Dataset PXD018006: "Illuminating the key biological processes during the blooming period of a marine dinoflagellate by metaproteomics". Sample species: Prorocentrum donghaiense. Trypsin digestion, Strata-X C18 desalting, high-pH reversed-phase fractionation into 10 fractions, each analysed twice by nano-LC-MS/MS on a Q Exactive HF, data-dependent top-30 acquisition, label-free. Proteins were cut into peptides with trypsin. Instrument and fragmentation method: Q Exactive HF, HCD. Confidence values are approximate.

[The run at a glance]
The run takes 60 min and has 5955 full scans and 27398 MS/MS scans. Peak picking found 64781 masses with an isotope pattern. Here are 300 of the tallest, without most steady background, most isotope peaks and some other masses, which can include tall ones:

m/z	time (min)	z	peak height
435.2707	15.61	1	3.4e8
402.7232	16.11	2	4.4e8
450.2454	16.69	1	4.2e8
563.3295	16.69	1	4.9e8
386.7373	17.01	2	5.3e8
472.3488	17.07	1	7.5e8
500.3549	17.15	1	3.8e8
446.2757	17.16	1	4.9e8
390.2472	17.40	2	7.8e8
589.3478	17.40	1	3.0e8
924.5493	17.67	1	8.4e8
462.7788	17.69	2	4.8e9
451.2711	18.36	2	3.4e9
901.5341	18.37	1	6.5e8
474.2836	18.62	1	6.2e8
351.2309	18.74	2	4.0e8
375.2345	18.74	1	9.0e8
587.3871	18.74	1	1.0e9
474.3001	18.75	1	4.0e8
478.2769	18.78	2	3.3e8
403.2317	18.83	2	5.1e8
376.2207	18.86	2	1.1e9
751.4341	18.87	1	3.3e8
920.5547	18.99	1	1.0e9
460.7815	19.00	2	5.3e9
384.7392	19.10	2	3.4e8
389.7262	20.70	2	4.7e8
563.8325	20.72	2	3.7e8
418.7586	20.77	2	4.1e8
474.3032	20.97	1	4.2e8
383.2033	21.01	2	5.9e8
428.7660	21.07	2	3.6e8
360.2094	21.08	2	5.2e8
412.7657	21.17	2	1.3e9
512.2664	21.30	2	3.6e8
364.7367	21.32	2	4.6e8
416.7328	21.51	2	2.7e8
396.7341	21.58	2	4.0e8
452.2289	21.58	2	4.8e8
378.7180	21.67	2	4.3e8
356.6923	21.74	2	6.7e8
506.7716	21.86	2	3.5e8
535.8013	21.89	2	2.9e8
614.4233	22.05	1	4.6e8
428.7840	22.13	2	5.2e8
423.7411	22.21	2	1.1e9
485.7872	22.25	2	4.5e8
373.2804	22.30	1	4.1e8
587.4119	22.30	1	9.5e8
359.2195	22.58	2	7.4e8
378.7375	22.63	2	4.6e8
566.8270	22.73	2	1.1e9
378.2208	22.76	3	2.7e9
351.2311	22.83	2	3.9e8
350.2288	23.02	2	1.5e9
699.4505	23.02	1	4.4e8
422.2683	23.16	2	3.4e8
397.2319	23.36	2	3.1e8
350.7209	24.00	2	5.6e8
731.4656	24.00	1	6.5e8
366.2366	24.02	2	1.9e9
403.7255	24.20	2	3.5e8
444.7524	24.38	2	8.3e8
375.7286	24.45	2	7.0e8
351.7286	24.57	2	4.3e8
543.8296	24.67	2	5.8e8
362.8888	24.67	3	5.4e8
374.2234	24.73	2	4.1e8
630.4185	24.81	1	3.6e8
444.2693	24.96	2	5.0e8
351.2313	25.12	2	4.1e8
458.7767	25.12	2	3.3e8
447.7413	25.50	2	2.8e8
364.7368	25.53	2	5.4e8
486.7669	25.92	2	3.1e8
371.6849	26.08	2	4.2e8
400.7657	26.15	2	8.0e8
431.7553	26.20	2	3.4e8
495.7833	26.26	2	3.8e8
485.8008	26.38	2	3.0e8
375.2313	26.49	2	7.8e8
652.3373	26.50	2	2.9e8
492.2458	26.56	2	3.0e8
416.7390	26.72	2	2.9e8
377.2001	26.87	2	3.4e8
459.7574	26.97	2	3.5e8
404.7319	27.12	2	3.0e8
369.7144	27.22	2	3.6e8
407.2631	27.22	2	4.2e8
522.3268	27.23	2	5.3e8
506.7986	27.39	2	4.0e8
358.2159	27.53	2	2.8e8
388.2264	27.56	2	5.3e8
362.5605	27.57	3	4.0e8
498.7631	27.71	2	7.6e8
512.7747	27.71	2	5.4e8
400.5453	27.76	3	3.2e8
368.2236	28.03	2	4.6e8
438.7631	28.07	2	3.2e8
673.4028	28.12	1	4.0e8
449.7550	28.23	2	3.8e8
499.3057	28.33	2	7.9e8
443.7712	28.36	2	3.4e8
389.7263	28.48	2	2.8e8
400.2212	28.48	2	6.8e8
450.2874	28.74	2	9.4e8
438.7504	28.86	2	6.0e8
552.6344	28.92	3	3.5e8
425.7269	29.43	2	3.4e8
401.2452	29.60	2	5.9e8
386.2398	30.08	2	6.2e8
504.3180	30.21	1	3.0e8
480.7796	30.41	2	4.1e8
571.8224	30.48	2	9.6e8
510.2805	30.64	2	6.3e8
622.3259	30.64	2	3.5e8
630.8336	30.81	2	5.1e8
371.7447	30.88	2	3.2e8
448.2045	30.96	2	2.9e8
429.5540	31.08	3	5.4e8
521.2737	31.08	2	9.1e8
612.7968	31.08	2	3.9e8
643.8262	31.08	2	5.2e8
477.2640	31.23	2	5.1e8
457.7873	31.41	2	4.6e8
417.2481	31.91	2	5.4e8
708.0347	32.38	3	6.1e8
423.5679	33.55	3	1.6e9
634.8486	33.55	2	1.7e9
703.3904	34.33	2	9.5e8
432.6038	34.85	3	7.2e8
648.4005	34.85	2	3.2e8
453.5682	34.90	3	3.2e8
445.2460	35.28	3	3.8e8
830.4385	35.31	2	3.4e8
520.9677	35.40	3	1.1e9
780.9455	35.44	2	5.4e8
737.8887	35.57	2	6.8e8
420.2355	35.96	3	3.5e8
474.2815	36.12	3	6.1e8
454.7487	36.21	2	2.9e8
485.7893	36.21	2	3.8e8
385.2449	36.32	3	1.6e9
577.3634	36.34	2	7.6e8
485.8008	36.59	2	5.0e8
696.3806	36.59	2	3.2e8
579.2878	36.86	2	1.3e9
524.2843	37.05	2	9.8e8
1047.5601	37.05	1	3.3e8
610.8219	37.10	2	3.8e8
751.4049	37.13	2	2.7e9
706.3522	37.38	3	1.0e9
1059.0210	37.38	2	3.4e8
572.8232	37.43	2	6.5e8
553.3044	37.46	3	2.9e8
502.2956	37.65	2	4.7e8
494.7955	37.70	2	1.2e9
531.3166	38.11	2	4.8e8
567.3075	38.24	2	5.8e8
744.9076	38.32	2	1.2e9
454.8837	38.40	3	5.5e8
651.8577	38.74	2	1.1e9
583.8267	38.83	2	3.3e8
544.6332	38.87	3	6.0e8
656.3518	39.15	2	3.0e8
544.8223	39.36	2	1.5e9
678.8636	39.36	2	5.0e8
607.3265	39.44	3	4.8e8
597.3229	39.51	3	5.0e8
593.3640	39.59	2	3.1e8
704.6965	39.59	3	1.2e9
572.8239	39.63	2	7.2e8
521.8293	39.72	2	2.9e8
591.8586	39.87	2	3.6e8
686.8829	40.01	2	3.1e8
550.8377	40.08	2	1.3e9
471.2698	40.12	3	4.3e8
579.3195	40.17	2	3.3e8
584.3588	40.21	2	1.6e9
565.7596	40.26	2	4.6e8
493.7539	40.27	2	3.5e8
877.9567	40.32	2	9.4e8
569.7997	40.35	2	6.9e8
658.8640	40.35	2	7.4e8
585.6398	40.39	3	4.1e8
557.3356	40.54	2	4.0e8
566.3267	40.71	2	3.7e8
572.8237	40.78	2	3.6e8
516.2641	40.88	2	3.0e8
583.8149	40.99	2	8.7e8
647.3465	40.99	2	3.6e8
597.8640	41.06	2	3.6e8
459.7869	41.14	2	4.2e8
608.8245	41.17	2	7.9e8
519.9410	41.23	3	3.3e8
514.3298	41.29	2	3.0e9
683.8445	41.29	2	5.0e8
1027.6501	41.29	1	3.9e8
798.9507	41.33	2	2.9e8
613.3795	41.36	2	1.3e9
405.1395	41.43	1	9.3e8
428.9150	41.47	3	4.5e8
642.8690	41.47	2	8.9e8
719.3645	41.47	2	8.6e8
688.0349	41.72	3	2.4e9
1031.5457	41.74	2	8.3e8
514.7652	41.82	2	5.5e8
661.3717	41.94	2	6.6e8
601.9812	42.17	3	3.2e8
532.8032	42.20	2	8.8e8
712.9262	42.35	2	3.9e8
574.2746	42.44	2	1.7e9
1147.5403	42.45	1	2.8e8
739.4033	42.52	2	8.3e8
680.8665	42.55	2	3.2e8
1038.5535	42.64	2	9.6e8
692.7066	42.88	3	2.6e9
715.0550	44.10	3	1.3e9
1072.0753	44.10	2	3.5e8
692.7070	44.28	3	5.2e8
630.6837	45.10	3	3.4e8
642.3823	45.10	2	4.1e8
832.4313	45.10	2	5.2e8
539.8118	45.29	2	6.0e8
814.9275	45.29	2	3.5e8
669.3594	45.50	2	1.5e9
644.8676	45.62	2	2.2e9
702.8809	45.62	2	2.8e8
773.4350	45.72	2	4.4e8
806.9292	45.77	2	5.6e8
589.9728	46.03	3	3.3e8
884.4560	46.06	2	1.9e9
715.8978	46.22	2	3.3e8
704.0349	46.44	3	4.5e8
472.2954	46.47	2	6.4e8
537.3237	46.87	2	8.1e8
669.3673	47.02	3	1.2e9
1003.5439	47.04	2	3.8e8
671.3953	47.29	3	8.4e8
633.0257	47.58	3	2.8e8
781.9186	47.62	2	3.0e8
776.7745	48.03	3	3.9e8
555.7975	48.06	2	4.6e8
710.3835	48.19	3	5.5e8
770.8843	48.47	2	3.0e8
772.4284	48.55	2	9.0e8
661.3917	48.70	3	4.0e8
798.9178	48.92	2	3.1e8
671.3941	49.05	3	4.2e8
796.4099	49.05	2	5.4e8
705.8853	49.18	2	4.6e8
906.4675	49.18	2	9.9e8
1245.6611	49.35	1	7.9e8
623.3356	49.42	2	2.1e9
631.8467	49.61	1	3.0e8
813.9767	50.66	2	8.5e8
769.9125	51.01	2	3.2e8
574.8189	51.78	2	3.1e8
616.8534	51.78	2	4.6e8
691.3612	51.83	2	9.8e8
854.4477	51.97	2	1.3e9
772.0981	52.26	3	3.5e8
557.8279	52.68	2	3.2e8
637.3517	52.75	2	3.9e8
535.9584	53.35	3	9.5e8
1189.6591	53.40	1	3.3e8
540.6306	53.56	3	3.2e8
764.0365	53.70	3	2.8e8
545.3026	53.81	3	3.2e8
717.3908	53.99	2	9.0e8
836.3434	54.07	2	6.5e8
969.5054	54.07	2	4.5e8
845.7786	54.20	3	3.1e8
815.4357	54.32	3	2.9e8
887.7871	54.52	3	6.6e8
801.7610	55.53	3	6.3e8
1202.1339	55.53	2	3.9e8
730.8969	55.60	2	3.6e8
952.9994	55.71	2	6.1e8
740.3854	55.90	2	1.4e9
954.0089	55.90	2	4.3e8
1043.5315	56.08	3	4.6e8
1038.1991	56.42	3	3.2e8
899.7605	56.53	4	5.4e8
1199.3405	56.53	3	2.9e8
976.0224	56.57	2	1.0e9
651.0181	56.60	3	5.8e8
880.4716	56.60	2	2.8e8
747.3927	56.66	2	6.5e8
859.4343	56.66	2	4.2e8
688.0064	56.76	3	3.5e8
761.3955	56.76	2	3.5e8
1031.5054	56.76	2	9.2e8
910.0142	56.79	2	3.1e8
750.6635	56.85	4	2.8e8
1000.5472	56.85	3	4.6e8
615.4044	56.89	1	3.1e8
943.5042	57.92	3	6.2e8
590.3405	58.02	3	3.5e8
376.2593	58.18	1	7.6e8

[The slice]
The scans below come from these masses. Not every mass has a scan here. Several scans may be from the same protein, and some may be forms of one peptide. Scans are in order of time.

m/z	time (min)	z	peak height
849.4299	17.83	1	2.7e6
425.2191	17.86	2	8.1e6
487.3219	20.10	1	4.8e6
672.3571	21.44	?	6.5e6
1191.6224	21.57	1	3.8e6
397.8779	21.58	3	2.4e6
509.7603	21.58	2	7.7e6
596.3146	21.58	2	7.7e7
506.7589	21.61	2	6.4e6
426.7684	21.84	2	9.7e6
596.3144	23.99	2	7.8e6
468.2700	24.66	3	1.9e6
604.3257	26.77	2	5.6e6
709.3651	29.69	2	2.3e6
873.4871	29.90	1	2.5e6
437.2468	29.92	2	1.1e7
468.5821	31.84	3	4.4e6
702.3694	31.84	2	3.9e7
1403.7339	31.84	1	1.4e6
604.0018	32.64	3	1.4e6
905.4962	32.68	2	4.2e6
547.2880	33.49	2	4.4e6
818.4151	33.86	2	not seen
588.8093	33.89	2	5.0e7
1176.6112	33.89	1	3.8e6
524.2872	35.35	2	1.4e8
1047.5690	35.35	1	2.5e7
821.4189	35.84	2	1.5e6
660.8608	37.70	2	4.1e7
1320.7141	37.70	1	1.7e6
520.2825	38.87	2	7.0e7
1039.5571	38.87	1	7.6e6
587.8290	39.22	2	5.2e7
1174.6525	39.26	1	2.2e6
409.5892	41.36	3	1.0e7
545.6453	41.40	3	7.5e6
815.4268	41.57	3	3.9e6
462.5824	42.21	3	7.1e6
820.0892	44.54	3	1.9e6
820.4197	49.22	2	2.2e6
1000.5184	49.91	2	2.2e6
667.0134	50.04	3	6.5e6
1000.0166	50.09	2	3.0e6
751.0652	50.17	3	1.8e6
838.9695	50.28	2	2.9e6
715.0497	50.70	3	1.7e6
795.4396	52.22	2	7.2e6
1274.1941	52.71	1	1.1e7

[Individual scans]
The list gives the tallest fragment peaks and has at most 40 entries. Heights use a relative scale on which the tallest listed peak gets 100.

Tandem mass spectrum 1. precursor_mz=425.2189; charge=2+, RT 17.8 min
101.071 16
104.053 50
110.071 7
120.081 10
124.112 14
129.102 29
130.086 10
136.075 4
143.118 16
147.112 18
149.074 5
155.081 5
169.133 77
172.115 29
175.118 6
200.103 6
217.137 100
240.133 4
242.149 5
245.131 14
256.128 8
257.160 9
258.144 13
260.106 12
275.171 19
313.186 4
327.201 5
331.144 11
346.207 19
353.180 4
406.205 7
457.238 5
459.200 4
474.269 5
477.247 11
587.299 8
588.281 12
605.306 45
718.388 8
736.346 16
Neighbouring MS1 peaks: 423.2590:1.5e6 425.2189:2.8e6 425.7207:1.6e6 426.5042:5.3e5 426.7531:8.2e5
Best candidate: MLQAMQK 99%
Fragment ions:
m/z 147.112: y1
m/z 275.171: y2
m/z 477.247: y4
m/z 605.306: y5
m/z 718.388: y6
m/z 245.131: b2
m/z 129.102: y1-18
m/z 130.086: y1-17
m/z 257.160: y2-18
m/z 258.144: y2-17
m/z 588.281: y5-17
m/z 217.137: a2
m/z 200.103: internal QA
m/z 242.149: internal LQ
m/z 260.106: internal MQ
m/z 313.186: internal LQA
m/z 331.144: internal QAM
m/z 459.200: internal QAMQ
m/z 101.071: imm Q
m/z 104.053: imm M

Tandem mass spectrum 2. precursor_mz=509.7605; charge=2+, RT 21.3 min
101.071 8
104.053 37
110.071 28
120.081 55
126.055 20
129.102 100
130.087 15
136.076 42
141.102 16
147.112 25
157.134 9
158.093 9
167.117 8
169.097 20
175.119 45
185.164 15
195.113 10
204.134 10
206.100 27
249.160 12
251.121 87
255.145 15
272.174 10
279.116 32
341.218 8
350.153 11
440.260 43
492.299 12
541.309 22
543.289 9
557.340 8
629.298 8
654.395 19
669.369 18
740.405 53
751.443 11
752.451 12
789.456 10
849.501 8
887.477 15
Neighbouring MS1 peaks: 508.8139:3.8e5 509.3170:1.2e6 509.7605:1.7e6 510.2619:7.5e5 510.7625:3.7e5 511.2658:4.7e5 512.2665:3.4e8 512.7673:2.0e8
Best candidate: none found

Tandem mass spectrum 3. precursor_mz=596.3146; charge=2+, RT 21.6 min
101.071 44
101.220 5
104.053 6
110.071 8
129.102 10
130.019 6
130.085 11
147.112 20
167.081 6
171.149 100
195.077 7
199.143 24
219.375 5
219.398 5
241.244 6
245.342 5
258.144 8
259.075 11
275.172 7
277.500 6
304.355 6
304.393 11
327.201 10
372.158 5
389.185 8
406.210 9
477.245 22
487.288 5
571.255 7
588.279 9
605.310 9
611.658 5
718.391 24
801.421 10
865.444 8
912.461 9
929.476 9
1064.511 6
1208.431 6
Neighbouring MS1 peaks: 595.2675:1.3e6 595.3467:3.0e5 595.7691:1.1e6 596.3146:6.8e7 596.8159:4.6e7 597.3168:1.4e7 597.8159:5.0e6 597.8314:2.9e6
Compared with scan 1, the neutral mass is about 342.19 Da heavier. The peaks in common include that scan's y1, y2, y4, y5 and y6.
Best candidate: VVQM(+15.99)LQAMQK 99%
Fragment ions:
m/z 147.112: y1
m/z 275.172: y2
m/z 406.210: y3
m/z 477.245: y4
m/z 605.310: y5
m/z 718.391: y6
m/z 199.143: b2
m/z 327.201: b3
m/z 129.102: y1-18
m/z 130.085: y1-17
m/z 258.144: y2-17
m/z 389.185: y3-17
m/z 588.279: y5-17
m/z 801.421: y7-64
m/z 171.149: a2
m/z 101.071: imm Q
m/z 104.053: imm M

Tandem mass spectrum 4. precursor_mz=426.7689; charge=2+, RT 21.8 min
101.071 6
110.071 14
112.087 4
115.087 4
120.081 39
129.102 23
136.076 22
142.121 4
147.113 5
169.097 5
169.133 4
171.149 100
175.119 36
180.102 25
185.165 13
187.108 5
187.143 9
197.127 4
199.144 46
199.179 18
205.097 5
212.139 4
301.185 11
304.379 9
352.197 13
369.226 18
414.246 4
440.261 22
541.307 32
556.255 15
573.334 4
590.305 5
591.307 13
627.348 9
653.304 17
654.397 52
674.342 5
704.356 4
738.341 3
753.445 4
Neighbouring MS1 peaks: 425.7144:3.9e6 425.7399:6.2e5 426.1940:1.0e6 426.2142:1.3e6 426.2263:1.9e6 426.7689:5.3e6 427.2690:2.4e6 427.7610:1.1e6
Best candidate: VVLTAPPR 98%
Fragment ions:
m/z 175.119: y1
m/z 369.226: y3
m/z 440.261: y4
m/z 541.307: y5
m/z 654.397: y6
m/z 199.144: b2
m/z 352.197: y3-17
m/z 171.149: a2
m/z 169.097: internal AP
m/z 112.087: imm R-17

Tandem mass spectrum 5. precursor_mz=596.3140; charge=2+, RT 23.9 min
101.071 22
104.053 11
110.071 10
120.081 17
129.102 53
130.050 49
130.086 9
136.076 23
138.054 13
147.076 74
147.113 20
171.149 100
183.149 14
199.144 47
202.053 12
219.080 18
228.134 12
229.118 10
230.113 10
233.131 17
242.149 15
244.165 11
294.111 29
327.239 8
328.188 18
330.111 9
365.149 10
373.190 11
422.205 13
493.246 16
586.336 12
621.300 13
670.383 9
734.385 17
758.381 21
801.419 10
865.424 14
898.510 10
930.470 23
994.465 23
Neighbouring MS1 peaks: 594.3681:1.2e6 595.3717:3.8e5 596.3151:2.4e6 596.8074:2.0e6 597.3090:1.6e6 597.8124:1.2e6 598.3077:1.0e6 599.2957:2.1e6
Best candidate: VVQMLQAM(+15.99)QK 99%
Fragment ions:
m/z 147.113: y1
m/z 422.205: y3
m/z 493.246: y4
m/z 621.300: y5
m/z 734.385: y6
m/z 865.424: y7
m/z 199.144: b2
m/z 129.102: y1-18
m/z 130.086: y1-17
m/z 670.383: y6-64
m/z 171.149: a2
m/z 373.190: internal QML
m/z 101.071: imm Q
m/z 104.053: imm M

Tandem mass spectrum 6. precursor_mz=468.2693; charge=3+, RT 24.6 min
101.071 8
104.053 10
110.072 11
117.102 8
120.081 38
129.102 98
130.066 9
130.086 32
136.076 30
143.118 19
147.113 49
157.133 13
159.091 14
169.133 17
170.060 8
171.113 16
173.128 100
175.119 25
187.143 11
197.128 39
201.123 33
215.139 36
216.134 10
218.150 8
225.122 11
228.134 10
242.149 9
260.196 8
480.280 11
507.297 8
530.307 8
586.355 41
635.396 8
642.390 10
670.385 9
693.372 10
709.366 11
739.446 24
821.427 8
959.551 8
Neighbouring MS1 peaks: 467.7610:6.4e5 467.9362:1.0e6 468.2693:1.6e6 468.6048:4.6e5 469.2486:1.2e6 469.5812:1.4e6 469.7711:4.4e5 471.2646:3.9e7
Best candidate: ELSLTGSKPGATIK via the M+1 peak 90%
Fragment ions:
m/z 147.113: y1
m/z 260.196: y2
m/z 586.355: y6
m/z 959.551: y10
m/z 480.280: y10(2+)
m/z 129.102: y1-18
m/z 130.086: y1-17
m/z 225.122: b2-18
m/z 215.139: a2

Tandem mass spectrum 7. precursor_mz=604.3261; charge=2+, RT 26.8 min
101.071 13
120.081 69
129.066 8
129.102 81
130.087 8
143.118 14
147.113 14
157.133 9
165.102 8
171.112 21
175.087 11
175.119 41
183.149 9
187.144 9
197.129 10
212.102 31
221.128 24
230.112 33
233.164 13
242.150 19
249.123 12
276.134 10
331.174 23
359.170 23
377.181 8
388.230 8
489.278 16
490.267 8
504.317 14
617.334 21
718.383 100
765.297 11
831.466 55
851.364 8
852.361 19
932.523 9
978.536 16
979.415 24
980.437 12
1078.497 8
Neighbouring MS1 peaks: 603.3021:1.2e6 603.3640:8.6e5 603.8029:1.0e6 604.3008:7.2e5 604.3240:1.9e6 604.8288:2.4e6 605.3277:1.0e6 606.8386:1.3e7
Best candidate: GATFITQTNVR 99%
Fragment ions:
m/z 175.119: y1
m/z 388.230: y3
m/z 489.278: y4
m/z 617.334: y5
m/z 718.383: y6
m/z 831.466: y7
m/z 978.536: y8
m/z 129.066: b2
m/z 230.112: b3
m/z 377.181: b4
m/z 490.267: b5
m/z 212.102: b3-18
m/z 359.170: b4-18
m/z 101.071: a2
m/z 221.128: internal TF-28
m/z 249.123: internal TF
m/z 120.081: imm F

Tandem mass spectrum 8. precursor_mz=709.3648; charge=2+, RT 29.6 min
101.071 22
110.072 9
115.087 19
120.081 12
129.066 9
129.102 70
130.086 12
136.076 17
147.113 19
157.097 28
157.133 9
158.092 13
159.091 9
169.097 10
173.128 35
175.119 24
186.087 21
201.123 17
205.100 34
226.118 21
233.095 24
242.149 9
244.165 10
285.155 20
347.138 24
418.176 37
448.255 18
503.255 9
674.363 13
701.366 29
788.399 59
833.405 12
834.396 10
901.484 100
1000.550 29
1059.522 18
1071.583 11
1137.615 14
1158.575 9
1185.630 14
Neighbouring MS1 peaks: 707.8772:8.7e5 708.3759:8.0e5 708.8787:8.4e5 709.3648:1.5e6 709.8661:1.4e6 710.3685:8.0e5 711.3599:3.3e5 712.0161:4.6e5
Best candidate: TMNAVLSGNQLGGR 99%
Fragment ions:
m/z 175.119: y1
m/z 701.366: y7
m/z 788.399: y8
m/z 901.484: y9
m/z 1000.550: y10
m/z 1071.583: y11
m/z 1185.630: y12
m/z 233.095: b2
m/z 347.138: b3
m/z 418.176: b4
m/z 158.092: y1-17
m/z 205.100: a2
m/z 173.128: internal LS-28
m/z 186.087: internal NA
m/z 201.123: internal LS
m/z 242.149: internal QL
m/z 285.155: internal NAV
m/z 101.071: imm Q

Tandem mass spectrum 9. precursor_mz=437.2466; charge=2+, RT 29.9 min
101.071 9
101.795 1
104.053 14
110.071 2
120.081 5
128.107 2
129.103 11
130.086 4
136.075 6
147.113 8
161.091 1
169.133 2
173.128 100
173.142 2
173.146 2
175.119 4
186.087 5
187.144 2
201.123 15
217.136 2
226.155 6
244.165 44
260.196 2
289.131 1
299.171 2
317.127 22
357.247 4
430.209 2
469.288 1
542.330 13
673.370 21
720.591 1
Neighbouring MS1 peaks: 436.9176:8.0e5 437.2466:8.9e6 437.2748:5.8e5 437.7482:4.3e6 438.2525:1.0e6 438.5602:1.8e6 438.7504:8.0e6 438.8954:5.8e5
Best candidate: SLMGQLPK 90%
Fragment ions:
m/z 147.113: y1
m/z 244.165: y2
m/z 357.247: y3
m/z 542.330: y5
m/z 673.370: y6
m/z 201.123: b2
m/z 129.103: y1-18
m/z 130.086: y1-17
m/z 226.155: y2-18
m/z 173.128: a2
m/z 186.087: internal GQ
m/z 299.171: internal GQL
m/z 317.127: internal MGQ
m/z 430.209: internal LMGQ
m/z 101.071: imm Q
m/z 104.053: imm M

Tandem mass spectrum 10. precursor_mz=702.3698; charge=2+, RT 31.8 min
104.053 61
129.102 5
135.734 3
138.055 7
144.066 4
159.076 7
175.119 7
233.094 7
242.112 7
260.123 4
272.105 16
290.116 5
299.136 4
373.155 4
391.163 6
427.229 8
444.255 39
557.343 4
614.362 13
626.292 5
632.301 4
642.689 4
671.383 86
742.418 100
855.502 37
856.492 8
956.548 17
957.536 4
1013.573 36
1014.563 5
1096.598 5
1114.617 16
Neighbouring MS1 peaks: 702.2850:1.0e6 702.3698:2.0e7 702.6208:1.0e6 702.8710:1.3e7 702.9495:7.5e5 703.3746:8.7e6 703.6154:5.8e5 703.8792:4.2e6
Best candidate: GTMTGTLAGGLPATR 99%
Fragment ions:
m/z 175.119: y1
m/z 444.255: y4
m/z 557.343: y5
m/z 614.362: y6
m/z 671.383: y7
m/z 742.418: y8
m/z 855.502: y9
m/z 956.548: y10
m/z 1013.573: y11
m/z 1114.617: y12
m/z 159.076: b2
m/z 290.116: b3
m/z 391.163: b4
m/z 427.229: y4-17
m/z 1096.598: y12-18
m/z 272.105: b3-18
m/z 373.155: b4-18
m/z 233.094: internal TM
m/z 242.112: internal TGT-18
m/z 260.123: internal TGT
m/z 104.053: imm M

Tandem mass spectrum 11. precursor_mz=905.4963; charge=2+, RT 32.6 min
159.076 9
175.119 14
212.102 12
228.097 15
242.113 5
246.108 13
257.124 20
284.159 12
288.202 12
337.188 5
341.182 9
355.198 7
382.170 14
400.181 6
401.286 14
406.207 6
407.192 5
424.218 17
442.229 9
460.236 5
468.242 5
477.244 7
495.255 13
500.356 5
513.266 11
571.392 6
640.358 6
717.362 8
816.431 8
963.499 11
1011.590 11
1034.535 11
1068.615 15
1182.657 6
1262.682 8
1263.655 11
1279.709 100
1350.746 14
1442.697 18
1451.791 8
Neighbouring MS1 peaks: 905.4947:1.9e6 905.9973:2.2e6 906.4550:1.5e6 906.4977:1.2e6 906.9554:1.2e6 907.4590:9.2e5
Best candidate: SASLTAPNGPSQQAVILR 99%
Fragment ions:
m/z 175.119: y1
m/z 288.202: y2
m/z 401.286: y3
m/z 500.356: y4
m/z 571.392: y5
m/z 1011.590: y9
m/z 1068.615: y10
m/z 1182.657: y11
m/z 1279.709: y12
m/z 640.358: y12(2+)
m/z 1350.746: y13
m/z 1451.791: y14
m/z 159.076: b2
m/z 246.108: b3
m/z 460.236: b5
m/z 1262.682: y12-17
m/z 228.097: b3-18
m/z 341.182: b4-18
m/z 442.229: b5-18
m/z 513.266: b6-18
m/z 212.102: internal PN
m/z 242.113: internal GPS
m/z 257.124: internal QQ

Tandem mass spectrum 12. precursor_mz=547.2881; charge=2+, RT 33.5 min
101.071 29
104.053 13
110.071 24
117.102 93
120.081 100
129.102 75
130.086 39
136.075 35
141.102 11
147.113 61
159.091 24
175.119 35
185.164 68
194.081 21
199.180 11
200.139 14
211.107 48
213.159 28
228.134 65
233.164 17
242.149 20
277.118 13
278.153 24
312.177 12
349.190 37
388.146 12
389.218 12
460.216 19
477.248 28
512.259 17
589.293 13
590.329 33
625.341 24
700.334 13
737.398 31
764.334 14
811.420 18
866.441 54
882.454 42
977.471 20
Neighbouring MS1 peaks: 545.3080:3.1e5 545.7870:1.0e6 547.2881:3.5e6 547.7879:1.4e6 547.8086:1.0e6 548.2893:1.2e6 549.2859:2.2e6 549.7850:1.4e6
Best candidate: VQEFLQAMK 99%
Fragment ions:
m/z 147.113: y1
m/z 278.153: y2
m/z 349.190: y3
m/z 477.248: y4
m/z 590.329: y5
m/z 737.398: y6
m/z 866.441: y7
m/z 228.134: b2
m/z 129.102: y1-18
m/z 130.086: y1-17
m/z 460.216: y4-17
m/z 977.471: y8-17
m/z 211.107: b2-17
m/z 200.139: a2
m/z 242.149: internal LQ
m/z 277.118: internal EF
m/z 389.218: internal FLQ
m/z 101.071: imm Q
m/z 104.053: imm M
m/z 120.081: imm F

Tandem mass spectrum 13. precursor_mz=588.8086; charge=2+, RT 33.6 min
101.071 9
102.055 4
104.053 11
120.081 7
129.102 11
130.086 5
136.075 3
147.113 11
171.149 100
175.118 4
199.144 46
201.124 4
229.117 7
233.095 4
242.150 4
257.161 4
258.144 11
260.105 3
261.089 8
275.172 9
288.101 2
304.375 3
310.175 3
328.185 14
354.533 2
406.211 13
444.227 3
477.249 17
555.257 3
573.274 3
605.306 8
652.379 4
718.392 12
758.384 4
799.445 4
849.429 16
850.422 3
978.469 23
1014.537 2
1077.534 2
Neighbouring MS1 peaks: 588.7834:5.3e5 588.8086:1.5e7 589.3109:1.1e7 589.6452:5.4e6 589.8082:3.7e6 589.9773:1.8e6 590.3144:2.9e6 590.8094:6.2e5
Against scan 3, the neutral mass is about 15.01 Da lighter. The peaks in common include scan 3's b2, y1, y2, y3, y4, y5 and y6.
Best candidate: VVQ(+0.98)MLQAMQK 99%
Fragment ions:
m/z 147.113: y1
m/z 275.172: y2
m/z 406.211: y3
m/z 477.249: y4
m/z 605.306: y5
m/z 718.392: y6
m/z 849.429: y7
m/z 978.469: y8
m/z 1077.534: y9
m/z 199.144: b2
m/z 328.185: b3
m/z 129.102: y1-18
m/z 130.086: y1-17
m/z 257.161: y2-18
m/z 258.144: y2-17
m/z 310.175: b3-18
m/z 171.149: a2
m/z 201.124: internal VQ(+0.98)-28
m/z 229.117: internal VQ(+0.98)
m/z 233.095: internal Q(+0.98)M-28
m/z 242.150: internal LQ
m/z 260.105: internal MQ
m/z 261.089: internal Q(+0.98)M
m/z 444.227: internal MLQA
m/z 101.071: imm Q
m/z 104.053: imm M

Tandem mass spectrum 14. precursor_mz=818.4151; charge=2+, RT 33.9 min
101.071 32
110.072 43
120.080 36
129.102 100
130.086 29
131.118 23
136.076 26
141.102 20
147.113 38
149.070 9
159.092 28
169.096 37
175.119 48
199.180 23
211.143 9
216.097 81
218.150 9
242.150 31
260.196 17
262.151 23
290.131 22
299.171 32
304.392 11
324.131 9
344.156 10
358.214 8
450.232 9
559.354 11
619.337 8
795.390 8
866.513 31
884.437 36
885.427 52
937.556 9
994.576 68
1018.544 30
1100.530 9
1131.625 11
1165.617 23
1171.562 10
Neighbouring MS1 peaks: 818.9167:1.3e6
Best candidate: WMADHGAGHLALLSR via the M+1 peak 99%
Fragment ions:
m/z 175.119: y1
m/z 262.151: y2
m/z 559.354: y5
m/z 866.513: y8
m/z 937.556: y9
m/z 994.576: y10
m/z 1131.625: y11
m/z 290.131: a2
m/z 324.131: internal ADH
m/z 110.072: imm H
m/z 159.092: imm W

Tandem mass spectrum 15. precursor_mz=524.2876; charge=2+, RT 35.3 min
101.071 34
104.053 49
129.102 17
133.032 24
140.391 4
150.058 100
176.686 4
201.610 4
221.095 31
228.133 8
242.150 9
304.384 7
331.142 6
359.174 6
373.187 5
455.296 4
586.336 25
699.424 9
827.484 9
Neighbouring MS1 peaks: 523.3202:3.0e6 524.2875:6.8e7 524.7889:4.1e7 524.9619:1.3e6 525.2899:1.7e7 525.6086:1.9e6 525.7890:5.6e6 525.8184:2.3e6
Best candidate: KVVQMLQAM 99%
Fragment ions:
m/z 150.058: y1
m/z 221.095: y2
m/z 455.296: b4
m/z 586.336: b5
m/z 699.424: b6
m/z 827.484: b7
m/z 331.142: y3-18
m/z 228.133: internal VQ
m/z 242.150: internal LQ
m/z 359.174: internal VQM
m/z 373.187: internal QML
m/z 101.071: imm Q
m/z 104.053: imm M

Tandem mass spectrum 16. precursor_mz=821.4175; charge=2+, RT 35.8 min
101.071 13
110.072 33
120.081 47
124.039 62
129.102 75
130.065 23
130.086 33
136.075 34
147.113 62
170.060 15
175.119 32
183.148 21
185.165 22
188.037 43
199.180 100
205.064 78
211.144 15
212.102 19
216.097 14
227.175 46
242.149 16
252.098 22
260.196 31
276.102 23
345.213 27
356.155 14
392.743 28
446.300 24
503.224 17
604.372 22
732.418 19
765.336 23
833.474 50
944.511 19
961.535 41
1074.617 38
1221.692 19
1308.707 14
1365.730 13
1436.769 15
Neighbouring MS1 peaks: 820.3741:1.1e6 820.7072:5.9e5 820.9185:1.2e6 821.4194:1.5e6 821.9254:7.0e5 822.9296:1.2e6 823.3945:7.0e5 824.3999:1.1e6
Best candidate: GM(+15.99)AGSFLQTQSASVLK via the M+1 peak 99%
Fragment ions:
m/z 147.113: y1
m/z 260.196: y2
m/z 446.300: y4
m/z 604.372: y6
m/z 732.418: y7
m/z 833.474: y8
m/z 961.535: y9
m/z 1074.617: y10
m/z 1221.692: y11
m/z 1308.707: y12
m/z 1365.730: y13
m/z 1436.769: y14
m/z 205.064: b2
m/z 276.102: b3
m/z 129.102: y1-18
m/z 130.086: y1-17
m/z 944.511: y9-17
m/z 212.102: b3-64
m/z 356.155: b5-64
m/z 503.224: b6-64
m/z 216.097: internal QS
m/z 242.149: internal LQ
m/z 101.071: imm Q
m/z 120.081: imm F

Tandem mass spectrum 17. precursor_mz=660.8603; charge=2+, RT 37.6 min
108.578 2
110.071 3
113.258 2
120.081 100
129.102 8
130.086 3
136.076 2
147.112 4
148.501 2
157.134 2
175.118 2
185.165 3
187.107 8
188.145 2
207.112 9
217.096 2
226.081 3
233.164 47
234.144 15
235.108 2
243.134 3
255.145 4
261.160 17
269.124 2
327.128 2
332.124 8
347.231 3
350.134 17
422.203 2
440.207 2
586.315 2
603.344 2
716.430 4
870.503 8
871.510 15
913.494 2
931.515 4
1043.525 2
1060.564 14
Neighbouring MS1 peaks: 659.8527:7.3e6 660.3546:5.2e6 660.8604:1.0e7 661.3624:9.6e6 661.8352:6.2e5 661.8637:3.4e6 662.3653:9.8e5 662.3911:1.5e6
Best candidate: FLENTLQQLSK 99%
Fragment ions:
m/z 147.112: y1
m/z 234.144: y2
m/z 347.231: y3
m/z 603.344: y5
m/z 716.430: y6
m/z 931.515: y8
m/z 1060.564: y9
m/z 261.160: b2
m/z 129.102: y1-18
m/z 130.086: y1-17
m/z 586.315: y5-17
m/z 1043.525: y9-17
m/z 233.164: a2
m/z 243.134: internal LE
m/z 120.081: imm F

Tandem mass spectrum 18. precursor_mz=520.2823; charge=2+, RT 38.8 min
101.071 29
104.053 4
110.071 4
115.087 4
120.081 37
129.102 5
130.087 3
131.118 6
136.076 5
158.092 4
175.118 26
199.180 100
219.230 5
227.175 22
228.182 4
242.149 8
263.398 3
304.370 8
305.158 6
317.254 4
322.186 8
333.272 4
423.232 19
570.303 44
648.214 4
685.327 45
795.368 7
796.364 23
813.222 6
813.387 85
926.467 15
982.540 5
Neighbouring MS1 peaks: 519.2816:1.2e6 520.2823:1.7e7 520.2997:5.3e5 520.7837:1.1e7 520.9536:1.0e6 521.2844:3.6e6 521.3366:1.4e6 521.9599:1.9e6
Best candidate: ILQDFTFR 99%
Fragment ions:
m/z 175.118: y1
m/z 322.186: y2
m/z 423.232: y3
m/z 570.303: y4
m/z 685.327: y5
m/z 813.387: y6
m/z 926.467: y7
m/z 227.175: b2
m/z 158.092: y1-17
m/z 305.158: y2-17
m/z 795.368: y6-18
m/z 796.364: y6-17
m/z 199.180: a2
m/z 242.149: internal LQ
m/z 101.071: imm Q
m/z 120.081: imm F

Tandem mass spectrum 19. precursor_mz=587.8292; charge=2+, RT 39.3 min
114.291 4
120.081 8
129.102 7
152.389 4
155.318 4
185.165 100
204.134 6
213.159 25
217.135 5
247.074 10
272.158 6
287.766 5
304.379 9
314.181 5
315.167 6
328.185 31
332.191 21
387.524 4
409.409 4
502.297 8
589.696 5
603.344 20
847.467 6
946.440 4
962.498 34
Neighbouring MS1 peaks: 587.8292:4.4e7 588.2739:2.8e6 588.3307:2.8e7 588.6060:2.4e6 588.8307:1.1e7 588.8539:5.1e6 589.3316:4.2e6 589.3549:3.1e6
Best candidate: VIDMLTGLQGK 99%
Fragment ions:
m/z 204.134: y2
m/z 332.191: y3
m/z 502.297: y5
m/z 603.344: y6
m/z 847.467: y8
m/z 962.498: y9
m/z 213.159: b2
m/z 328.185: b3
m/z 129.102: y1-18
m/z 314.181: y3-18
m/z 315.167: y3-17
m/z 185.165: a2
m/z 247.074: internal DM
m/z 272.158: internal LTG

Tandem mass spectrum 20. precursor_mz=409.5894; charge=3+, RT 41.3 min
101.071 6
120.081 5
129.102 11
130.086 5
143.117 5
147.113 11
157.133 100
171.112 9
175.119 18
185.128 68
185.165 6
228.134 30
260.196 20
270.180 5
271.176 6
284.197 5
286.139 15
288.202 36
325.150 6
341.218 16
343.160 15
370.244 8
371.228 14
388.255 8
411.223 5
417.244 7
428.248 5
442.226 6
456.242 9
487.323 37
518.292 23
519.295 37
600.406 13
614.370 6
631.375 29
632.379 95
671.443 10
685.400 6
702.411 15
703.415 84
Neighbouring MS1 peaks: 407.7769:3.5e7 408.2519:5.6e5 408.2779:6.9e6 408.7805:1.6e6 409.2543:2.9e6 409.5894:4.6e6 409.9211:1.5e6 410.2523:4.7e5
Best candidate: IGDLGVAIVQIK via the M+1 peak 99%
Fragment ions:
m/z 147.113: y1
m/z 260.196: y2
m/z 388.255: y3
m/z 487.323: y4
m/z 600.406: y5
m/z 671.443: y6
m/z 171.112: b2
m/z 286.139: b3
m/z 456.242: b5
m/z 129.102: y1-18
m/z 130.086: y1-17
m/z 370.244: y3-18
m/z 371.228: y3-17
m/z 143.117: a2
m/z 428.248: a5
m/z 101.071: imm Q

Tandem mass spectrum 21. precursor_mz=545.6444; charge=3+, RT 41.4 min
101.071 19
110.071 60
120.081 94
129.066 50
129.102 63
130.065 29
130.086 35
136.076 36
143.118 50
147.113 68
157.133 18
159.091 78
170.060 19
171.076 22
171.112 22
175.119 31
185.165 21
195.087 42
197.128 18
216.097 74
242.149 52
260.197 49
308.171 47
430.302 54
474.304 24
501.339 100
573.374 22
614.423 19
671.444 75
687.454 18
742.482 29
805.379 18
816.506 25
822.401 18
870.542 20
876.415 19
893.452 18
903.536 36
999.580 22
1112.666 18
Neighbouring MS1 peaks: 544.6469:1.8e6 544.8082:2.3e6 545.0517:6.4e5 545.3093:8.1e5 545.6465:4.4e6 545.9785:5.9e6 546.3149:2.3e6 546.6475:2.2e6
Best candidate: TNLGHLEGAAGIAGLLK 99%
Fragment ions:
m/z 147.113: y1
m/z 260.197: y2
m/z 430.302: y4
m/z 501.339: y5
m/z 614.423: y6
m/z 671.444: y7
m/z 742.482: y8
m/z 870.542: y10
m/z 999.580: y11
m/z 1112.666: y12
m/z 216.097: b2
m/z 893.452: b9
m/z 129.102: y1-18
m/z 130.086: y1-17
m/z 805.379: b8-17
m/z 876.415: b9-17
m/z 101.071: internal GA-28
m/z 129.066: internal GA
m/z 143.118: internal LG-28
m/z 171.112: internal LG
m/z 195.087: internal GH
m/z 242.149: internal AGI
m/z 308.171: internal LGH
m/z 110.071: imm H

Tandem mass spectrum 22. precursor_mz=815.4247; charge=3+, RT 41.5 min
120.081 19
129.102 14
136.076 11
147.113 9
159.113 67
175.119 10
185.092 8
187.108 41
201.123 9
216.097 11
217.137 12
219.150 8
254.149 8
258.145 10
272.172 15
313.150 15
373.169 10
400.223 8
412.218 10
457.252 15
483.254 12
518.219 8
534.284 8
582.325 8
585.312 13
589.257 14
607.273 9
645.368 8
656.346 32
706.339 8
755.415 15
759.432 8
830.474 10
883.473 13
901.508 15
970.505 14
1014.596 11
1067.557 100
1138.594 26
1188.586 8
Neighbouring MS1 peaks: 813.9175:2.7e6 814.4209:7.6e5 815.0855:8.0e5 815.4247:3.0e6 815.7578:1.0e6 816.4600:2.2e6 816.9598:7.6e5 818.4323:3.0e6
Best candidate: SVADYAVSQIATVAPSGAVAQGGAPR via the M+1 peak 99%
Fragment ions:
m/z 175.119: y1
m/z 272.172: y2
m/z 457.252: y5
m/z 585.312: y6
m/z 656.346: y7
m/z 755.415: y8
m/z 883.473: y10
m/z 970.505: y11
m/z 1067.557: y12
m/z 534.284: y12(2+)
m/z 1138.594: y13
m/z 187.108: b2
m/z 258.145: b3
m/z 373.169: b4
m/z 607.273: b6
m/z 706.339: b7
m/z 518.219: b5-18
m/z 589.257: b6-18
m/z 1188.586: b12-18
m/z 159.113: a2
m/z 185.092: internal PS
m/z 201.123: internal TV
m/z 216.097: internal SQ
m/z 313.150: internal APSG
m/z 412.218: internal PSGAV
m/z 483.254: internal PSGAVA
m/z 136.076: imm Y

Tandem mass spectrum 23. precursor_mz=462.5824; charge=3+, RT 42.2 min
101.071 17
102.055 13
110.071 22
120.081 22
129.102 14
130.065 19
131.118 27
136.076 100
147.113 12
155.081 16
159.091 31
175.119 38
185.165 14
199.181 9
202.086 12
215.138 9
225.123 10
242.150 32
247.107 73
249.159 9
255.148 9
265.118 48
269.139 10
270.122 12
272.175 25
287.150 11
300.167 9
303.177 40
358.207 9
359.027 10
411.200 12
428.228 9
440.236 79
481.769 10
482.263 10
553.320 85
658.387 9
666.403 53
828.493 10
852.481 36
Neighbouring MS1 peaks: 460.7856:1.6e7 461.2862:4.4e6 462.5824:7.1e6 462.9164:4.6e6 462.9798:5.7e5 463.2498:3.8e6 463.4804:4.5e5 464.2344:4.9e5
Best candidate: EYLQWLLHQR 99%
Fragment ions:
m/z 175.119: y1
m/z 303.177: y2
m/z 440.236: y3
m/z 553.320: y4
m/z 666.403: y5
m/z 852.481: y6
m/z 482.263: y7-17(2+)
m/z 102.055: a1
m/z 265.118: a2
m/z 242.150: internal LQ
m/z 272.175: internal WL-28
m/z 300.167: internal WL
m/z 428.228: internal LQW
m/z 101.071: imm Q
m/z 110.071: imm H
m/z 136.076: imm Y
m/z 159.091: imm W

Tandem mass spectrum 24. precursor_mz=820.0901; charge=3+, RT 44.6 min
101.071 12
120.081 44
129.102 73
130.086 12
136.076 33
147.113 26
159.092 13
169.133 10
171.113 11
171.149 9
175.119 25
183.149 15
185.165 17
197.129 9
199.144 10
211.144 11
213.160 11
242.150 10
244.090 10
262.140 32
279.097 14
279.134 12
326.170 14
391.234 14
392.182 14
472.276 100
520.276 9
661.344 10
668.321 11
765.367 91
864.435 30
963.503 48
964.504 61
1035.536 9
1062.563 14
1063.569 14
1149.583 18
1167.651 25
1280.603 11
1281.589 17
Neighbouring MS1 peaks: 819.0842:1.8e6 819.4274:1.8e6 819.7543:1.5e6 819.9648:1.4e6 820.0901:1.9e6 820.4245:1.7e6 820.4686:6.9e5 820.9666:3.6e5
Best candidate: KYVEFNQQAGDLVVVPSGWYR via the M+3 peak 85%
Fragment ions:
m/z 175.119: y1
m/z 668.321: y5
m/z 765.367: y6
m/z 864.435: y7
m/z 963.503: y8
m/z 1062.563: y9
m/z 391.234: b3
m/z 520.276: b4
m/z 244.090: internal AGD
m/z 392.182: internal YVE
m/z 101.071: imm Q
m/z 120.081: imm F
m/z 136.076: imm Y
m/z 159.092: imm W
m/z 964.504: y8+i
m/z 1063.569: y9+i

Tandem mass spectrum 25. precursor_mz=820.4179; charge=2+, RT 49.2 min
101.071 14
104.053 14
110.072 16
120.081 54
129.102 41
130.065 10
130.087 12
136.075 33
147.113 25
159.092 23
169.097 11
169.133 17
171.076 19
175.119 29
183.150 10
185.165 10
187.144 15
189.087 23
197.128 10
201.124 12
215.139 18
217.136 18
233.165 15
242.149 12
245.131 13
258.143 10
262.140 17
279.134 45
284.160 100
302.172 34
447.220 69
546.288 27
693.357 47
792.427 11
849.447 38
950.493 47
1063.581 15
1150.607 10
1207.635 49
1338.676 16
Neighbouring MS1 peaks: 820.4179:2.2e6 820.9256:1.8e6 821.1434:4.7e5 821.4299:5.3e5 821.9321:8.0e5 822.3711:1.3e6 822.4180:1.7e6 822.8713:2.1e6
Best candidate: STLMGSLTGVFVGQDK 99%
Fragment ions:
m/z 147.113: y1
m/z 262.140: y2
m/z 447.220: y4
m/z 546.288: y5
m/z 693.357: y6
m/z 792.427: y7
m/z 849.447: y8
m/z 950.493: y9
m/z 1063.581: y10
m/z 1150.607: y11
m/z 1207.635: y12
m/z 1338.676: y13
m/z 189.087: b2
m/z 302.172: b3
m/z 129.102: y1-18
m/z 130.087: y1-17
m/z 171.076: b2-18
m/z 284.160: b3-18
m/z 187.144: internal TL-28
m/z 197.128: internal TL-18
m/z 201.124: internal SL
m/z 215.139: internal TL
m/z 217.136: internal LM-28
m/z 245.131: internal LM
m/z 258.143: internal GSL
m/z 101.071: imm Q
m/z 104.053: imm M
m/z 120.081: imm F

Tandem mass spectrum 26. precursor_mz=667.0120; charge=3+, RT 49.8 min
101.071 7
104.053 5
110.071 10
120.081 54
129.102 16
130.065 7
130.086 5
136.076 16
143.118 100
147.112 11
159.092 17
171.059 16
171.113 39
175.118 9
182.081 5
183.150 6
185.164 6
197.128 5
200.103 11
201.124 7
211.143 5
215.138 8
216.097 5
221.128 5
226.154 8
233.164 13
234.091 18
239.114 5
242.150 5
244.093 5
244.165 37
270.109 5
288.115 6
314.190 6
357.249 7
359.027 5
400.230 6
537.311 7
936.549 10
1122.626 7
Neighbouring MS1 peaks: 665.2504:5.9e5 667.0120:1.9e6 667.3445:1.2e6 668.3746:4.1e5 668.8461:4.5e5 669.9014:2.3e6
Best candidate: GIADTFGSQWTVEHLLPK 90%
Fragment ions:
m/z 147.112: y1
m/z 244.165: y2
m/z 357.249: y3
m/z 936.549: y8
m/z 1122.626: y9
m/z 171.113: b2
m/z 242.150: b3
m/z 129.102: y1-18
m/z 130.086: y1-17
m/z 226.154: y2-18
m/z 143.118: a2
m/z 183.150: internal LP-28
m/z 201.124: internal TV
m/z 211.143: internal LP
m/z 216.097: internal SQ
m/z 101.071: imm Q
m/z 110.071: imm H
m/z 120.081: imm F
m/z 159.092: imm W

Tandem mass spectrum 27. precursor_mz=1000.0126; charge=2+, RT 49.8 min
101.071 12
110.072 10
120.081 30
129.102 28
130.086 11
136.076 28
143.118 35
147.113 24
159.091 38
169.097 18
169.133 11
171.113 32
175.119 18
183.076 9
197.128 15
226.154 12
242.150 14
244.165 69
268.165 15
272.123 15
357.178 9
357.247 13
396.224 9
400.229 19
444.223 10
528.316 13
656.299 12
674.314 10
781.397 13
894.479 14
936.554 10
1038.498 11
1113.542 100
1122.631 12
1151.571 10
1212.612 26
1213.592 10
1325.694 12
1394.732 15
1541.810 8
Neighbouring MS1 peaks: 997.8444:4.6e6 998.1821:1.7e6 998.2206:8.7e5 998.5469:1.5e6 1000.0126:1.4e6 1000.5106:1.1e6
Same neutral mass as scan 26, in a different charge state and at about the same time. Shared peaks include that scan's b2, b3, y1, y2, y3, y8 and y9.
Best candidate: GIADTFGSQWTVEHLLPK 90%
Fragment ions:
m/z 147.113: y1
m/z 244.165: y2
m/z 357.247: y3
m/z 936.554: y8
m/z 1122.631: y9
m/z 1394.732: y12
m/z 1541.810: y13
m/z 171.113: b2
m/z 242.150: b3
m/z 357.178: b4
m/z 129.102: y1-18
m/z 130.086: y1-17
m/z 226.154: y2-18
m/z 143.118: a2
m/z 101.071: imm Q
m/z 110.072: imm H
m/z 120.081: imm F
m/z 159.091: imm W

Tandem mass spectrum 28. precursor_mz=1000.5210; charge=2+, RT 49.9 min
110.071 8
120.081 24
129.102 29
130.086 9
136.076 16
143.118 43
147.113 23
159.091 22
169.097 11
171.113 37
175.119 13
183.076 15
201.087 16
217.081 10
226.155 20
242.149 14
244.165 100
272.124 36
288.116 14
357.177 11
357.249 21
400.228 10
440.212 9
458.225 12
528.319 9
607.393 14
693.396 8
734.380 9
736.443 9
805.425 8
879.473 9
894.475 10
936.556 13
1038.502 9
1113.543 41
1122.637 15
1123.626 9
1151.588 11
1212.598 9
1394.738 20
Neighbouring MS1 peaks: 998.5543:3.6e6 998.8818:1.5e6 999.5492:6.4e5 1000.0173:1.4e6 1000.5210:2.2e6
Best candidate: GIADTFGSQWTVEHLLPK via the M+1 peak 99%
Fragment ions:
m/z 147.113: y1
m/z 244.165: y2
m/z 357.249: y3
m/z 607.393: y5
m/z 736.443: y6
m/z 936.556: y8
m/z 1122.637: y9
m/z 1394.738: y12
m/z 171.113: b2
m/z 242.149: b3
m/z 357.177: b4
m/z 458.225: b5
m/z 129.102: y1-18
m/z 130.086: y1-17
m/z 226.155: y2-18
m/z 440.212: b5-18
m/z 143.118: a2
m/z 217.081: internal DT
m/z 288.116: internal ADT
m/z 110.071: imm H
m/z 120.081: imm F
m/z 159.091: imm W

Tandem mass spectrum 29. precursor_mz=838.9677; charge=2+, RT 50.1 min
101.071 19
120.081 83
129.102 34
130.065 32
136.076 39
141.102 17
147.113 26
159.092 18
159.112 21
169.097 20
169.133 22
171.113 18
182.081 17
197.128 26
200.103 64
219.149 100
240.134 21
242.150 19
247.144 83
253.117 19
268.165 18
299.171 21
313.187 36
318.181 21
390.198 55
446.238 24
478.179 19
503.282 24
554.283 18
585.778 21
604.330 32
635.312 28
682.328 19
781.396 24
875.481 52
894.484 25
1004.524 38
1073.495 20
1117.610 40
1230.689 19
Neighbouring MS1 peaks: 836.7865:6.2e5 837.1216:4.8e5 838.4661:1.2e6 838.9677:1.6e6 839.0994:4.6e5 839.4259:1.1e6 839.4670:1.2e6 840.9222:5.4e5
Best candidate: KVTKEEAAFILGQGGK via the M+1 peak 30%
Fragment ions:
m/z 147.113: y1
m/z 446.238: y5
m/z 1004.524: b9
m/z 1117.610: b10
m/z 1230.689: b11
m/z 129.102: y1-18
m/z 120.081: imm F

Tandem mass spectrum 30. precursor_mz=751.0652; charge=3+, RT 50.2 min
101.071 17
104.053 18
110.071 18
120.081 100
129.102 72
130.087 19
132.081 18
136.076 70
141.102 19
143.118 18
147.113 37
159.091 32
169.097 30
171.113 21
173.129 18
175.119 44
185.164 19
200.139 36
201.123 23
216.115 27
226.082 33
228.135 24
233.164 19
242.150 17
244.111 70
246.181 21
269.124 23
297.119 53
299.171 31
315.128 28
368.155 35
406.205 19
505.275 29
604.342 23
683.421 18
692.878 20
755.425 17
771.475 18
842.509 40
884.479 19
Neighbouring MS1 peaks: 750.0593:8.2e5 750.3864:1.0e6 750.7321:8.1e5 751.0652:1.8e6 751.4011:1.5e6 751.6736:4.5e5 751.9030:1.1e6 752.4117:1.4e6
Best candidate: ENAAYVAAKDEFVANINAIVK via the M+1 peak 90%
Fragment ions:
m/z 147.113: y1
m/z 246.181: y2
m/z 771.475: y7
m/z 842.509: y8
m/z 315.128: b3
m/z 129.102: y1-18
m/z 130.087: y1-17
m/z 226.082: b2-18
m/z 297.119: b3-18
m/z 368.155: b4-18
m/z 242.150: internal VAA
m/z 299.171: internal ANI
m/z 120.081: imm F
m/z 136.076: imm Y

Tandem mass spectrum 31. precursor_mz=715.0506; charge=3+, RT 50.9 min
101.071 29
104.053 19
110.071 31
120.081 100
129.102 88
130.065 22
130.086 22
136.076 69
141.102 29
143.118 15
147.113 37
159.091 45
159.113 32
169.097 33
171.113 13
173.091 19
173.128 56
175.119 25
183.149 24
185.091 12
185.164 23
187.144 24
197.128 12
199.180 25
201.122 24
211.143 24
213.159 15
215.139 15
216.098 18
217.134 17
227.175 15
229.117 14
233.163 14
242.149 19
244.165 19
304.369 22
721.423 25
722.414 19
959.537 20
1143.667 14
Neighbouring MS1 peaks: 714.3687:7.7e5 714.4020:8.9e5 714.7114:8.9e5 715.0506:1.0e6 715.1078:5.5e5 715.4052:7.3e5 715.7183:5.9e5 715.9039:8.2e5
Best candidate: none found

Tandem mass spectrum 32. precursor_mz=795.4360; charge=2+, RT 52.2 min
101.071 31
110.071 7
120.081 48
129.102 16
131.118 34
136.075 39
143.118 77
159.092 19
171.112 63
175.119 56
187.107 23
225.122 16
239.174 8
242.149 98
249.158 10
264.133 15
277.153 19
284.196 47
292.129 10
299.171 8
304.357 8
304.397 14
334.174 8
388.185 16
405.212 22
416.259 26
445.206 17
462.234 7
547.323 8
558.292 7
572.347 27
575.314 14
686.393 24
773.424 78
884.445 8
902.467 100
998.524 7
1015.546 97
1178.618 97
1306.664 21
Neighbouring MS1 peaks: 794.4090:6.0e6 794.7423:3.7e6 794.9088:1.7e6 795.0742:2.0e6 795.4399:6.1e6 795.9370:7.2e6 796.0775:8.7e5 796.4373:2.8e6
Best candidate: GILQYLESNGVQIR 99%
Fragment ions:
m/z 175.119: y1
m/z 416.259: y3
m/z 572.347: y5
m/z 686.393: y6
m/z 773.424: y7
m/z 902.467: y8
m/z 1015.546: y9
m/z 1178.618: y10
m/z 1306.664: y11
m/z 171.112: b2
m/z 284.196: b3
m/z 575.314: b5
m/z 884.445: y8-18
m/z 998.524: y9-17
m/z 558.292: b5-17
m/z 143.118: a2
m/z 547.323: a5
m/z 242.149: internal LQ
m/z 249.158: internal YL-28
m/z 264.133: internal QY-28
m/z 277.153: internal YL
m/z 292.129: internal QY
m/z 405.212: internal LQY
m/z 101.071: imm Q
m/z 136.075: imm Y

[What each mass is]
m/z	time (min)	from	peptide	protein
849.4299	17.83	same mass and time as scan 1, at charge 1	MLQAMQK	Uncharacterized protein (A0ABN9SYR4)
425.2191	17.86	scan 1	MLQAMQK	Uncharacterized protein (A0ABN9SYR4)
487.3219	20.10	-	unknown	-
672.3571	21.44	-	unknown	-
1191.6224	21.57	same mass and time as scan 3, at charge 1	VVQM(+15.99)LQAMQK	Uncharacterized protein (A0ABN9SYR4)
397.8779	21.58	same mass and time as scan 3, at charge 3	VVQM(+15.99)LQAMQK	Uncharacterized protein (A0ABN9SYR4)
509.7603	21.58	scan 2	unknown	-
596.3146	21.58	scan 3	VVQM(+15.99)LQAMQK	Uncharacterized protein (A0ABN9SYR4)
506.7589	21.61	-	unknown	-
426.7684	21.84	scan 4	VVLTAPPR	Uncharacterized protein (A0ABN9W3Y1)
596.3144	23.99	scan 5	VVQMLQAM(+15.99)QK	Uncharacterized protein (A0ABN9SYR4)
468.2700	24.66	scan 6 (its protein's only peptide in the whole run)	ELSLTGSKPGATIK via the M+1 peak	a variant or close relative of Phosphoribulokinase (A0ABN9VHB7) (rests on one peptide)
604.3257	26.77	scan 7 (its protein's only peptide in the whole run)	GATFITQTNVR	a variant or close relative of AAA+ ATPase domain-containing protein (A0ABN9PEF7) (rests on one peptide)
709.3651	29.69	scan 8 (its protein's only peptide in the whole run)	TMNAVLSGNQLGGR	Zinc finger LSD1-type domain-containing protein (A0ABN9RFK8) (rests on one peptide)
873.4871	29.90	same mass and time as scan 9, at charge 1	SLMGQLPK	Uncharacterized protein (A0ABN9W3Y1)
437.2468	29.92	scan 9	SLMGQLPK	Uncharacterized protein (A0ABN9W3Y1)
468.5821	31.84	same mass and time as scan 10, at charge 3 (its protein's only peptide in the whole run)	GTMTGTLAGGLPATR	Phospholipase B-like (A0ABN9PES5) (rests on one peptide)
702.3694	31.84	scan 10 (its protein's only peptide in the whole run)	GTMTGTLAGGLPATR	Phospholipase B-like (A0ABN9PES5) (rests on one peptide)
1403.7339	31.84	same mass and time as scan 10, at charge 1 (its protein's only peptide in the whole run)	GTMTGTLAGGLPATR	Phospholipase B-like (A0ABN9PES5) (rests on one peptide)
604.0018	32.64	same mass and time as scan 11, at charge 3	SASLTAPNGPSQQAVILR	Uncharacterized protein (A0ABN9W3Y1)
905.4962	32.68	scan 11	SASLTAPNGPSQQAVILR	Uncharacterized protein (A0ABN9W3Y1)
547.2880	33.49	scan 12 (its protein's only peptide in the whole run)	VQEFLQAMK	a variant or close relative of FAD-binding FR-type domain-containing protein (A0ABN9WLQ7) (rests on one peptide)
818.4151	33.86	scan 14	WMADHGAGHLALLSR via the M+1 peak	Uncharacterized protein (A0ABN9W3Y1)
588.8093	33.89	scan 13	VVQ(+0.98)MLQAMQK	Uncharacterized protein (A0ABN9SYR4)
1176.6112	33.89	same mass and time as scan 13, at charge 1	VVQ(+0.98)MLQAMQK	Uncharacterized protein (A0ABN9SYR4)
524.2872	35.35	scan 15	KVVQMLQAM	Uncharacterized protein (A0ABN9SYR4)
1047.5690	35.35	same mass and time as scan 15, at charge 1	KVVQMLQAM	Uncharacterized protein (A0ABN9SYR4)
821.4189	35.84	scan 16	GM(+15.99)AGSFLQTQSASVLK via the M+1 peak	Uncharacterized protein (A0ABN9SYR4)
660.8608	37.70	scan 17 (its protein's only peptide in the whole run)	FLENTLQQLSK	JmjC domain-containing protein (A0ABN9Y509) (rests on one peptide)
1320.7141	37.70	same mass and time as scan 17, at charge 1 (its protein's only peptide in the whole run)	FLENTLQQLSK	JmjC domain-containing protein (A0ABN9Y509) (rests on one peptide)
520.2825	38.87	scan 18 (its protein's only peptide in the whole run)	ILQDFTFR	GED domain-containing protein (A0ABN9WCK2) (rests on one peptide)
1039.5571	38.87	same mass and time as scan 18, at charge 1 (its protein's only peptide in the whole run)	ILQDFTFR	GED domain-containing protein (A0ABN9WCK2) (rests on one peptide)
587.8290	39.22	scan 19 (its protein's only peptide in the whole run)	VIDMLTGLQGK	Uncharacterized protein (A0ABN9SPE9) (rests on one peptide)
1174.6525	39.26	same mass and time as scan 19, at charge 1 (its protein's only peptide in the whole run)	VIDMLTGLQGK	Uncharacterized protein (A0ABN9SPE9) (rests on one peptide)
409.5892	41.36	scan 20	IGDLGVAIVQIK via the M+1 peak	Uncharacterized protein (A0ABN9SYR4)
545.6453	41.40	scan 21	TNLGHLEGAAGIAGLLK	Uncharacterized protein (A0ABN9W3Y1)
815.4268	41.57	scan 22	SVADYAVSQIATVAPSGAVAQGGAPR via the M+1 peak	Uncharacterized protein (A0ABN9W3Y1)
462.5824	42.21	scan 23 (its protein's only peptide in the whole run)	EYLQWLLHQR	K Homology domain-containing protein (A0ABN9X7S1) (rests on one peptide)
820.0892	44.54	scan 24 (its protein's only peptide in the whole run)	KYVEFNQQAGDLVVVPSGWYR via the M+3 peak	JmjC domain-containing protein (A0ABN9Y509) (rests on one peptide)
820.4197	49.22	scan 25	STLMGSLTGVFVGQDK	Uncharacterized protein (A0ABN9W3Y1)
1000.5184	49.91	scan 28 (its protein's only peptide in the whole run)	GIADTFGSQWTVEHLLPK via the M+1 peak	Phosphatase PP2A regulatory subunit A/Splicing factor 3B subunit 1-like HEAT repeat domain-containing protein (A0ABN9XKF4) (rests on one peptide)
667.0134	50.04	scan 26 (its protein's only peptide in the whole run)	GIADTFGSQWTVEHLLPK	Phosphatase PP2A regulatory subunit A/Splicing factor 3B subunit 1-like HEAT repeat domain-containing protein (A0ABN9XKF4) (rests on one peptide)
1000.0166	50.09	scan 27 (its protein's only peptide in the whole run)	GIADTFGSQWTVEHLLPK	Phosphatase PP2A regulatory subunit A/Splicing factor 3B subunit 1-like HEAT repeat domain-containing protein (A0ABN9XKF4) (rests on one peptide)
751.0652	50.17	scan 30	ENAAYVAAKDEFVANINAIVK via the M+1 peak	Uncharacterized protein (A0ABN9SYR4)
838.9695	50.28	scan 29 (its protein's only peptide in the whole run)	KVTKEEAAFILGQGGK via the M+1 peak (only a guess)	K Homology domain-containing protein (A0ABN9X7S1), if the peptide is right (rests on one peptide)
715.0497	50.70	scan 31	unknown	-
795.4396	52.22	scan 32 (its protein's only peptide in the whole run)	GILQYLESNGVQIR	Uncharacterized protein (A0ABN9PL41) (rests on one peptide)
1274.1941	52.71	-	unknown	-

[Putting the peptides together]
- Scans 1, 3, 5, 13, 15, 16, 20 and 30: 6 peptides of Uncharacterized protein (PCOR1329_LOCUS33872, A0ABN9SYR4, Prorocentrum cordatum). These scans cover residues 62-72, 155-175, 183-198 and 291-302 of its 757 residues.
- Scans 4, 9, 11, 14, 21, 22 and 25: 7 peptides of Uncharacterized protein (PCOR1329_LOCUS63255, A0ABN9W3Y1, Prorocentrum cordatum). These scans cover residues 2392-2399, 4066-4080, 5781-5797, 7458-7475, 11247-11272, 12459-12466 and 13736-13751 of its 15912 residues.
- Scans 17 and 24: 2 peptides of JmjC domain-containing protein (PCOR1329_LOCUS82598, A0ABN9Y509, Prorocentrum cordatum). These scans cover residues 78-88 and 387-407 of its 431 residues.